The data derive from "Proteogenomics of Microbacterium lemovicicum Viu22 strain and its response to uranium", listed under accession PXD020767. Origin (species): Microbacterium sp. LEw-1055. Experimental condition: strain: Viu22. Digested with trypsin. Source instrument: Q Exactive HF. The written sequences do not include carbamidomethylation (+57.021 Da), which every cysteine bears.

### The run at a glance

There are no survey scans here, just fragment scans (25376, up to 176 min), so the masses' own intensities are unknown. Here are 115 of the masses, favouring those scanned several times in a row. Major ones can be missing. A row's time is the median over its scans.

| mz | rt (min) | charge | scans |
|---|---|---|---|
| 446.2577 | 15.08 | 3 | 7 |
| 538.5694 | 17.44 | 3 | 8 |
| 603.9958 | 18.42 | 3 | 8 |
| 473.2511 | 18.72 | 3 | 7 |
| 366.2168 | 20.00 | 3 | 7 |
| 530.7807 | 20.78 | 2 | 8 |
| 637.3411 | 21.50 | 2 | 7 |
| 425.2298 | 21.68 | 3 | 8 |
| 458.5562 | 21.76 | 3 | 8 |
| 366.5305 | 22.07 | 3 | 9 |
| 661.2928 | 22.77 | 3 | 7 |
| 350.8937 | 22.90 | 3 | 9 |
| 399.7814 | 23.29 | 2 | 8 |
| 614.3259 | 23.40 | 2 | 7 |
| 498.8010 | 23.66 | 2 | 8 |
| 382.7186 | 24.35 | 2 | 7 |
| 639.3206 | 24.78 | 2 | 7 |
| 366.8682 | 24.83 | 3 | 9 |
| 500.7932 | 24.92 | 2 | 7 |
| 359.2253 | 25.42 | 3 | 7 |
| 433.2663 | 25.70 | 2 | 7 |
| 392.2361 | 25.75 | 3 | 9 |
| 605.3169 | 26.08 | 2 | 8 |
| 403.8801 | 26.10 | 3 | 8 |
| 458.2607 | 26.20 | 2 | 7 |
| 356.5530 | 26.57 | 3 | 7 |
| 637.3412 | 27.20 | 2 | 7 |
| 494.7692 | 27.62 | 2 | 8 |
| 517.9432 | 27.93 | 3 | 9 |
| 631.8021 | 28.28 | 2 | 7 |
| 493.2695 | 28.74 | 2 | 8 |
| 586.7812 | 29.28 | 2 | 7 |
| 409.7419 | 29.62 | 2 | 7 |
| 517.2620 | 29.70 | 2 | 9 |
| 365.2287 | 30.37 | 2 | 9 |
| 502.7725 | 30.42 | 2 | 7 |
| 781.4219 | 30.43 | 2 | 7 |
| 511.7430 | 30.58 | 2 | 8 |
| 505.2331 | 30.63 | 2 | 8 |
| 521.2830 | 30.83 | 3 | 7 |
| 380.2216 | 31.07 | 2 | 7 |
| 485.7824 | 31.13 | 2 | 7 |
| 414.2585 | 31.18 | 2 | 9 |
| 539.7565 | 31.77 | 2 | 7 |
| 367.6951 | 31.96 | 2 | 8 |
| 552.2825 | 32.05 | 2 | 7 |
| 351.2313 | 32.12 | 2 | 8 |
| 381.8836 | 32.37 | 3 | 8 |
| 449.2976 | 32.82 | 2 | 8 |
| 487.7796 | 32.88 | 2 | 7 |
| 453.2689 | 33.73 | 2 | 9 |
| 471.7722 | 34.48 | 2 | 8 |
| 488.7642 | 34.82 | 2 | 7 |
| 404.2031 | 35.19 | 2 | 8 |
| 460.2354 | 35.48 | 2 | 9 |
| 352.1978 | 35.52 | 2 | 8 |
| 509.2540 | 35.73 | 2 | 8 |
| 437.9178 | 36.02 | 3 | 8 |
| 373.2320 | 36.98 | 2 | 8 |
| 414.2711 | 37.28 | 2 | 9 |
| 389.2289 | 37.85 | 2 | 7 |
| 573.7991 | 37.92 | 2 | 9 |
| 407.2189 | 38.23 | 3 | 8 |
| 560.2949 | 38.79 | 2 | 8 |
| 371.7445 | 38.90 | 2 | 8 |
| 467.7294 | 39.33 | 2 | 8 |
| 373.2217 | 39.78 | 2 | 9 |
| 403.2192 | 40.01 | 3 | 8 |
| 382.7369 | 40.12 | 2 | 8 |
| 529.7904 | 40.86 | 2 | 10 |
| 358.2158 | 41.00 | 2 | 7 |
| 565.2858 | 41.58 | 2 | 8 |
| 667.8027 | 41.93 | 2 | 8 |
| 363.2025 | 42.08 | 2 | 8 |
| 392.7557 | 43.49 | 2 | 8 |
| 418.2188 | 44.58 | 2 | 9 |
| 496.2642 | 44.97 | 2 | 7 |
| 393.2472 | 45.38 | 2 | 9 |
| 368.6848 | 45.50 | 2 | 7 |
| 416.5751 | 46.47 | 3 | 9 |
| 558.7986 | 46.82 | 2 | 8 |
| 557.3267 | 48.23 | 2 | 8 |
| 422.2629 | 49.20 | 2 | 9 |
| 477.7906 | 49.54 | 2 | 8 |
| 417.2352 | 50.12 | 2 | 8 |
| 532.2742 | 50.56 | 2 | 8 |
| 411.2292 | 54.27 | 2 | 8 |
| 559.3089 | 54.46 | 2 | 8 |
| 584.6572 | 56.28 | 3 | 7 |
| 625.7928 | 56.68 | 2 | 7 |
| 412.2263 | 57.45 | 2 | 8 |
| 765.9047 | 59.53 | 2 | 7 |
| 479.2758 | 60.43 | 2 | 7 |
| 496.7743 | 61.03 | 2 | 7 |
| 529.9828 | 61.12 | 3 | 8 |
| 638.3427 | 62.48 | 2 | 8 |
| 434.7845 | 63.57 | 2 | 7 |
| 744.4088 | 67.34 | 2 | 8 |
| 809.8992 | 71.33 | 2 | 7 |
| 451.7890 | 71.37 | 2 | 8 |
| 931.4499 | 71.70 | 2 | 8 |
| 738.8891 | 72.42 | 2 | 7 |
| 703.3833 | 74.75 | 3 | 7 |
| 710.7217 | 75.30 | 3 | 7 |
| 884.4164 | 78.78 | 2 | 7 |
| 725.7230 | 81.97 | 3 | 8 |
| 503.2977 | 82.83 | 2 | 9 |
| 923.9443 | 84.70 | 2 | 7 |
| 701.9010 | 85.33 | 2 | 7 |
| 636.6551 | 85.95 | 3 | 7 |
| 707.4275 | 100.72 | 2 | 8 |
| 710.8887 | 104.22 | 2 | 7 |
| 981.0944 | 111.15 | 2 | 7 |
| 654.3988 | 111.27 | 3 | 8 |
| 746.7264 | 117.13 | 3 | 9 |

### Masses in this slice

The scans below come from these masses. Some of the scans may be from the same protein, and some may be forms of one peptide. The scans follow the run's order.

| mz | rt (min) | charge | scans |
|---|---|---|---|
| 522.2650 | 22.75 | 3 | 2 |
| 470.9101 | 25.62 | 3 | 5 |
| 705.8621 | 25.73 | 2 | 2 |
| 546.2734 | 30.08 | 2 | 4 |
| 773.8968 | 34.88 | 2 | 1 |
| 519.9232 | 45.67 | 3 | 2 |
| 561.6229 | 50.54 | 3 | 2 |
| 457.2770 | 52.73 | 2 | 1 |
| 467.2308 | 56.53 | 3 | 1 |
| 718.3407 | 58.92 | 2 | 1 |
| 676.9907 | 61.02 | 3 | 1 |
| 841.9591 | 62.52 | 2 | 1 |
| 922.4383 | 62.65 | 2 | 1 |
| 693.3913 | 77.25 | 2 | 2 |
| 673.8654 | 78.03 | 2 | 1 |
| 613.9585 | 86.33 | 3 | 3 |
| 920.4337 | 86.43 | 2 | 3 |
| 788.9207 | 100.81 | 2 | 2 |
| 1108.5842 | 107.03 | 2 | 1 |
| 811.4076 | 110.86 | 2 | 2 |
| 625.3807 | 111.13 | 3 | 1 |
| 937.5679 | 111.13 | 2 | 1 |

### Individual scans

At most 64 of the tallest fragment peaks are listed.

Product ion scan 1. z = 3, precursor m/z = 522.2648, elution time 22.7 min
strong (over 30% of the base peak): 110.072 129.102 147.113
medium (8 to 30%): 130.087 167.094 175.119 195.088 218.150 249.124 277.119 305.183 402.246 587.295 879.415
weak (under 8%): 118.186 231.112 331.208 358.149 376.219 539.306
Labelled peaks:
mz,ion
147.113,y1
218.150,y2
305.183,y3
376.219,y4
879.415,y9
587.295,b5
129.102,y1-18
130.087,y1-17
167.094,int GH-28
195.088,int GH
358.149,int YGH
110.072,H immonium
Putative peptide: KTYGHVSDGMIASAK
Posterior probability: 90%
From: Phenylalanine--tRNA ligase beta subunit (pheT, A0A147F1Z4, Microbacterium testaceum)

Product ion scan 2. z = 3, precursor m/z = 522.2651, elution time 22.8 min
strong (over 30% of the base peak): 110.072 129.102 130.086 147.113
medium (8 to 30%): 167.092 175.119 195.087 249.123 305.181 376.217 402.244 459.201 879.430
The same precursor as scan 1 and at about the same time. Recurring here: scan 1's y1, y3, y4 and y9.
Labelled peaks:
mz,ion
147.113,y1
305.181,y3
376.217,y4
879.430,y9
129.102,y1-18
130.086,y1-17
167.092,int GH-28
195.087,int GH
459.201,int TYGH
110.072,H immonium
Putative peptide: KTYGHVSDGMIASAK
Posterior probability: 90%
From: Phenylalanine--tRNA ligase beta subunit (pheT, A0A147F1Z4, Microbacterium testaceum)

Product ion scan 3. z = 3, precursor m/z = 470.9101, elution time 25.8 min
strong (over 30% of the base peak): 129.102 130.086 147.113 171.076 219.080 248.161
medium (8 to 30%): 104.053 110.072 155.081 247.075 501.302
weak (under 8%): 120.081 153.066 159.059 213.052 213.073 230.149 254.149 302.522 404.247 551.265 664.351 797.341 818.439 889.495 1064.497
Labelled peaks:
mz,ion
147.113,y1
248.161,y2
404.247,y4
501.302,y5
247.075,b2
797.341,b7
1064.497,b10
129.102,y1-18
130.086,y1-17
230.149,y2-18
219.080,a2
155.081,int PG
254.149,int PGV
104.053,M immonium
110.072,H immonium
Putative peptide: DMAHRGELPGVTK
Posterior probability: 99%
From: Small ribosomal subunit protein uS14 (rpsN, A0A147F112, Microbacterium testaceum)

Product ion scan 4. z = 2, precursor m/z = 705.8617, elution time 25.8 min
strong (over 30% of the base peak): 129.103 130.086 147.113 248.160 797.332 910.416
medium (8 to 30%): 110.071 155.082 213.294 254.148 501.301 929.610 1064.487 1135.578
The same neutral mass as scan 3, in a different charge state and at about the same time. Recurring here: that scan's b7, b10, y1, y2 and y5.
Labelled peaks:
mz,ion
147.113,y1
248.160,y2
501.301,y5
797.332,b7
910.416,b8
1064.487,b10
129.103,y1-18
130.086,y1-17
155.082,int PG
254.148,int PGV
110.071,H immonium
Putative peptide: DMAHRGELPGVTK
Posterior probability: 90%
From: Small ribosomal subunit protein uS14 (rpsN, A0A147F112, Microbacterium testaceum)

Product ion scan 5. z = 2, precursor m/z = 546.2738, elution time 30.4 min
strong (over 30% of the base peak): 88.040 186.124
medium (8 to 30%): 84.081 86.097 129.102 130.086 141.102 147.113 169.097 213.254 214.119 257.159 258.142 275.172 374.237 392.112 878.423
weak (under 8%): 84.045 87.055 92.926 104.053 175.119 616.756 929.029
Labelled peaks:
mz,ion
147.113,y1
275.172,y2
374.237,y3
878.423,y7
214.119,b2
129.102,y1-18
130.086,y1-17
257.159,y2-18
258.142,y2-17
87.055,a1
186.124,a2
392.112,int M[Oxidation]DE
84.045,E-18 immonium
84.081,K-17 immonium
86.097,L/I immonium
88.040,D immonium
104.053,M immonium
Putative peptide: NVM[Oxidation]DEIVQK
Posterior probability: 99%

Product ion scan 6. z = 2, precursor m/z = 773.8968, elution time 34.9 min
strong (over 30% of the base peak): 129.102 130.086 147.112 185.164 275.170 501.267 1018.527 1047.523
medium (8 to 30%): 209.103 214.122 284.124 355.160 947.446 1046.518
Labelled peaks:
mz,ion
147.112,y1
275.170,y3
501.267,y5
947.446,b9
1046.518,b10
129.102,y1-18
130.086,y1-17
185.164,a2
1018.527,a10
284.124,int PEG
355.160,int PEGA
Putative peptide: LVDDYRGAGVPEGAK
Posterior probability: 90%

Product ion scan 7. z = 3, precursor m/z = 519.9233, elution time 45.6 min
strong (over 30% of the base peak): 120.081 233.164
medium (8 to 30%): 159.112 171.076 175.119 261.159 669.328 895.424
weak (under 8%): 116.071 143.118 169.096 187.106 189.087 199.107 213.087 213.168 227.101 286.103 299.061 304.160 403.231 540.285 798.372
Labelled peaks:
mz,ion
175.119,y1
304.160,y2
403.231,y3
540.285,y4
669.328,y5
798.372,y6
895.424,y7
261.159,b2
233.164,a2
159.112,int VS-28
169.096,int VS-18
171.076,int ST-18
187.106,int VS
189.087,int ST
199.107,int PE-28
213.087,int DP
227.101,int PE
120.081,F immonium
Putative peptide: FIVSTDPEEHVER
Posterior probability: 99%

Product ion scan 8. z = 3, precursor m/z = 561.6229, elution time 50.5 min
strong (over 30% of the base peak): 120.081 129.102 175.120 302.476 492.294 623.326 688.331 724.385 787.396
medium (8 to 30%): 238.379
Labelled peaks:
mz,ion
175.120,y1
492.294,y4
724.385,y6
688.331,b7
787.396,b8
120.081,F immonium
Putative peptide: KGSGTQEVATTMAFVR
Posterior probability: 90%

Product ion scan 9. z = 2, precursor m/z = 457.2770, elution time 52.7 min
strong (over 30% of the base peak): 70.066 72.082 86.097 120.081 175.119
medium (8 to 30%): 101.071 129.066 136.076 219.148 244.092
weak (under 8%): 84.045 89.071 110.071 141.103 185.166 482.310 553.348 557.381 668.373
Labelled peaks:
mz,ion
175.119,y1
557.381,y5
129.066,b2
244.092,b3
101.071,a2
72.082,V immonium
86.097,L/I immonium
Putative peptide: GADLVLVAR
Posterior probability: 60%
Runners-up: another sequence or form, probability 40%
From: Dehydrogenase (MTE01_06070, A0A4Y3QHN0, Microbacterium testaceum), if the peptide is right

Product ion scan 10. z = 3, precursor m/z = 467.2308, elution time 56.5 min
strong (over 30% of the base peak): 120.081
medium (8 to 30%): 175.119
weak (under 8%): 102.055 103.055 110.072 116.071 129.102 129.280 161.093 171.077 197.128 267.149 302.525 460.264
Labelled peaks:
mz,ion
175.119,y1
110.072,H immonium
Putative peptide: TTDPTGVHTDVTR
Posterior probability: 30%
Runners-up: another sequence or form, probability 70%
From: Type IV secretion protein Rhs (RSA3_15680, A0A147F3R2, Microbacterium testaceum), if the peptide is right

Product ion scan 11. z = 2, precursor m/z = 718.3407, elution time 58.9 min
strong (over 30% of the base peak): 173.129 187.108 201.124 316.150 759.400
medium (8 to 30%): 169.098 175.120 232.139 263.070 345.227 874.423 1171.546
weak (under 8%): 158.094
Labelled peaks:
mz,ion
175.120,y1
232.139,y2
345.227,y3
759.400,y7
874.423,y8
201.124,b2
316.150,b3
158.094,y1-17
173.129,a2
263.070,int M[Oxidation]D
Putative peptide: SIDVM[Oxidation]DPTSELGR
Posterior probability: 99%

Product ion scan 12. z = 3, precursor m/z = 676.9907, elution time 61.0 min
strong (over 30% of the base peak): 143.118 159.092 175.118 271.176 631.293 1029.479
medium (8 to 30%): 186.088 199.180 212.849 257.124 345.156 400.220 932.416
Labelled peaks:
mz,ion
175.118,y1
631.293,y5
932.416,y8
1029.479,y9
186.088,b3
400.220,b5
257.124,int QQ
345.156,int TGW
159.092,W immonium
Putative peptide: AGGITGWQQTPSVDGHFDR
Posterior probability: 90%

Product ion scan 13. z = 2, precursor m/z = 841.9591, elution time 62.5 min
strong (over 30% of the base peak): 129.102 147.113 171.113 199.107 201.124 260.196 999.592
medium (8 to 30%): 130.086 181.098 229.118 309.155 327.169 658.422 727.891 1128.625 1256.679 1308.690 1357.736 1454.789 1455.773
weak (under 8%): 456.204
Labelled peaks:
mz,ion
147.113,y1
260.196,y2
658.422,y5
999.592,y8
1128.625,y9
1256.679,y10
1357.736,y11
1454.789,y12
727.891,y12^2+
229.118,b2
129.102,y1-18
130.086,y1-17
201.124,a2
171.113,int PT-28
181.098,int PT-18
199.107,int PT
456.204,int PTQE
Putative peptide: DLPTQENNIRLELK
Posterior probability: 99%

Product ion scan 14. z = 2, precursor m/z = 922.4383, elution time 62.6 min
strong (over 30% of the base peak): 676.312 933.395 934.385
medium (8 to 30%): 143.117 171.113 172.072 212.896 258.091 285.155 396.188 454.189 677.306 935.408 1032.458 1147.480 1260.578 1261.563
Labelled peaks:
mz,ion
676.312,y6
933.395,y8
1032.458,y9
1147.480,y10
1260.578,y11
171.113,b2
396.188,b4-18
454.189,b5-17
143.117,a2
172.072,int NG
258.091,int PC
285.155,int NGL
Putative peptide: VAENGLLDVPCPNCGTK
Posterior probability: 90%

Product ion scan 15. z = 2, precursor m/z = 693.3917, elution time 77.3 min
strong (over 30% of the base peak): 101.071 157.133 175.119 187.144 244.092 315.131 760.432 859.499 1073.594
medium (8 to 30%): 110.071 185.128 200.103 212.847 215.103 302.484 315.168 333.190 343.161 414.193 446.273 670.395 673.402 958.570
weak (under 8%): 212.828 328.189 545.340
Labelled peaks:
mz,ion
175.119,y1
333.190,y3
446.273,y4
545.340,y5
673.402,y6
760.432,y7
859.499,y8
958.570,y9
1073.594,y10
185.128,b2
157.133,a2
200.103,int AQ
215.103,int DV
244.092,int QD
315.131,int AQD
315.168,int VSQ
343.161,int QDV
101.071,Q immonium
Putative peptide: IAQDVVSQVLGTR
Posterior probability: 99%

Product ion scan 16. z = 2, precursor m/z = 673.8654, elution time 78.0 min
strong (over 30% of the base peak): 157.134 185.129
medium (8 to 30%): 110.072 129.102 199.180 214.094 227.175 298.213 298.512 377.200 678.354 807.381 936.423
Labelled peaks:
mz,ion
377.200,y3
678.354,y6
807.381,y7
936.423,y8
185.129,b2
298.213,b3
129.102,y1-18
157.134,a2
199.180,int IL-28
227.175,int IL
Putative peptide: AILLEEGMLTEK
Posterior probability: 99%

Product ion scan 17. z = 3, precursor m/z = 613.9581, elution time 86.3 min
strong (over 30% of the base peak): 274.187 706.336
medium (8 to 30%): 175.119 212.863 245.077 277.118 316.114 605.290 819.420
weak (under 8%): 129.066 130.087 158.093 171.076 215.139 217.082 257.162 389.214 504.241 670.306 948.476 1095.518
Labelled peaks:
mz,ion
175.119,y1
274.187,y2
389.214,y3
504.241,y4
605.290,y5
706.336,y6
819.420,y7
129.066,b2
158.093,y1-17
257.162,y2-17
215.139,int IT
217.082,int TD
245.077,int DE
277.118,int FE
316.114,int DEA
Putative peptide: GASTDEAIFEITTDDVR
Posterior probability: 99%

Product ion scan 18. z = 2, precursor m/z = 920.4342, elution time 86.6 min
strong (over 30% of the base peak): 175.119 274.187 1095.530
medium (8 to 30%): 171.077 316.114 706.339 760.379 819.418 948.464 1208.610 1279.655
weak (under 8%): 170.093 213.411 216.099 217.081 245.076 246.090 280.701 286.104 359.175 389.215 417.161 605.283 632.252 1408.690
The same neutral mass as scan 17, in a different charge state and at about the same time. Recurring here: scan 17's y1, y2, y3, y5, y6 and y7.
Labelled peaks:
mz,ion
175.119,y1
274.187,y2
389.215,y3
605.283,y5
706.339,y6
819.418,y7
948.464,y8
1095.530,y9
1208.610,y10
1279.655,y11
1408.690,y12
216.099,b3
632.252,b7
217.081,int TD
245.076,int DE
316.114,int DEA
417.161,int TDEA
Putative peptide: GASTDEAIFEITTDDVR
Posterior probability: 99%

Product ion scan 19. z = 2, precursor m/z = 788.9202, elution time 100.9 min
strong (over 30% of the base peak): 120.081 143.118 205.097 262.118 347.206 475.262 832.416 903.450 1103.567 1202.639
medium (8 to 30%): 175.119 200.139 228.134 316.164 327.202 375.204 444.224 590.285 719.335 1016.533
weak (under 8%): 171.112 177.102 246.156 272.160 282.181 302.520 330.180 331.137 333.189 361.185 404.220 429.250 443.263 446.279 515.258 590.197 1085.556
Labelled peaks:
mz,ion
175.119,y1
246.156,y2
333.189,y3
404.220,y4
475.262,y5
590.285,y6
719.335,y7
832.416,y8
903.450,y9
1016.533,y10
1103.567,y11
1202.639,y12
205.097,b2
262.118,b3
375.204,b4
316.164,y3-17
1085.556,y11-18
177.102,a2
347.206,a4
143.118,int GI-28
171.112,int GI
228.134,int GGI
272.160,int SLA
327.202,int GGIV
120.081,F immonium
Putative peptide: FGGIVSLALEDAASAR
Posterior probability: 99%

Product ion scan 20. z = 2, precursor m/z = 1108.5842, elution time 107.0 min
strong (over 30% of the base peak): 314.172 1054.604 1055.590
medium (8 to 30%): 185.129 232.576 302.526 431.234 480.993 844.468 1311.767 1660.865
Labelled peaks:
mz,ion
431.234,y4
844.468,y8
1054.604,y10
1660.865,y16
185.129,b2
314.172,b3
Putative peptide: LAELESFDSGLPITQALGQAR
Posterior probability: 90%
From: Aldehyde dehydrogenase (MTE01_02570, A0A4Y3QGM3, Microbacterium testaceum)

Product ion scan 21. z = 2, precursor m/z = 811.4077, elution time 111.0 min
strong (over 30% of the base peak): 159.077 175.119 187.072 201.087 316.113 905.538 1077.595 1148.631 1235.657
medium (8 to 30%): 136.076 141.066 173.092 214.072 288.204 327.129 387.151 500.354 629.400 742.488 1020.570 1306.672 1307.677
Labelled peaks:
mz,ion
175.119,y1
288.204,y2
500.354,y4
629.400,y5
742.488,y6
905.538,y7
1020.570,y8
1077.595,y9
1148.631,y10
1235.657,y11
187.072,b2
316.113,b3
387.151,b4
159.077,a2
173.092,int AE-28
201.087,int AE
136.076,Y immonium
Putative peptide: DAEASAGDYIELVLR
Posterior probability: 99%

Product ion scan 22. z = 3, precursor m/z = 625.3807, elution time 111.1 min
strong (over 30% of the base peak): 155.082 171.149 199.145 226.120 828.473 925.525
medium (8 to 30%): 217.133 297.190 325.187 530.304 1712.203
Labelled peaks:
mz,ion
828.473,y8
925.525,y9
199.145,b2
171.149,a2
155.082,int PG
226.120,int PGA
325.187,int PGAV
Putative peptide: VVVTLPGAVLPGPFPIAAR
Posterior probability: 60%
Runners-up: another sequence or form, probability 40%
From: a variant or close relative of Phenylalanine--tRNA ligase beta subunit (pheT, A0A147F1Z4, Microbacterium testaceum), if the peptide is right

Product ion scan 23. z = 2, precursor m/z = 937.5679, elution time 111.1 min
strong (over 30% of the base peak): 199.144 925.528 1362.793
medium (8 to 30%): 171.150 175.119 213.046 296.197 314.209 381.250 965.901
Labelled peaks:
mz,ion
175.119,y1
925.528,y9
1362.793,y14
199.144,b2
381.250,b4-18
171.150,a2
296.197,int VTL-18
314.209,int VTL
Putative peptide: VVVTLPGAVLPGPFPIAAR
Posterior probability: 60%
Runners-up: another sequence or form, probability 40%
From: a variant or close relative of Phenylalanine--tRNA ligase beta subunit (pheT, A0A147F1Z4, Microbacterium testaceum), if the peptide is right

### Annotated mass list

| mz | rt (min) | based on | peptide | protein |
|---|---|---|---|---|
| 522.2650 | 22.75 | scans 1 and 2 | KTYGHVSDGMIASAK | pheT |
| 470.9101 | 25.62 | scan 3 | DMAHRGELPGVTK | rpsN |
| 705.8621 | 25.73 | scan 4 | DMAHRGELPGVTK | rpsN |
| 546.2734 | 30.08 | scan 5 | NVM[Oxidation]DEIVQK | - |
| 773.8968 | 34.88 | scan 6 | LVDDYRGAGVPEGAK | - |
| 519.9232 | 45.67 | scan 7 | FIVSTDPEEHVER | - |
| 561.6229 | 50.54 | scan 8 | KGSGTQEVATTMAFVR | - |
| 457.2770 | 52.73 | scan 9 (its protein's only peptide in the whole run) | GADLVLVAR (uncertain) | Dehydrogenase (A0A4Y3QHN0), if the peptide is right (rests on one peptide) |
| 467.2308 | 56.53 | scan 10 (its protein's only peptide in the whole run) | TTDPTGVHTDVTR (only a guess) | Type IV secretion protein Rhs (A0A147F3R2), if the peptide is right (rests on one peptide) |
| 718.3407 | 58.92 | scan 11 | SIDVM[Oxidation]DPTSELGR | - |
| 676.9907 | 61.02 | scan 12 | AGGITGWQQTPSVDGHFDR | - |
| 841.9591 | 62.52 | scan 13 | DLPTQENNIRLELK | - |
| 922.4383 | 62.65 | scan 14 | VAENGLLDVPCPNCGTK | - |
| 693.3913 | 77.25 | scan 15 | IAQDVVSQVLGTR | - |
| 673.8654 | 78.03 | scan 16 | AILLEEGMLTEK | - |
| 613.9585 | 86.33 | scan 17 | GASTDEAIFEITTDDVR | - |
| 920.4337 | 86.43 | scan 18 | GASTDEAIFEITTDDVR | - |
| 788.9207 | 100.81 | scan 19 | FGGIVSLALEDAASAR | - |
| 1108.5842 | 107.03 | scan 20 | LAELESFDSGLPITQALGQAR | Aldehyde dehydrogenase (A0A4Y3QGM3) |
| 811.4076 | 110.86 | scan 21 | DAEASAGDYIELVLR | - |
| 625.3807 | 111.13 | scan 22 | VVVTLPGAVLPGPFPIAAR (uncertain) | a variant or close relative of pheT, if the peptide is right |
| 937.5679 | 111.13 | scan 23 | VVVTLPGAVLPGPFPIAAR (uncertain) | a variant or close relative of pheT, if the peptide is right |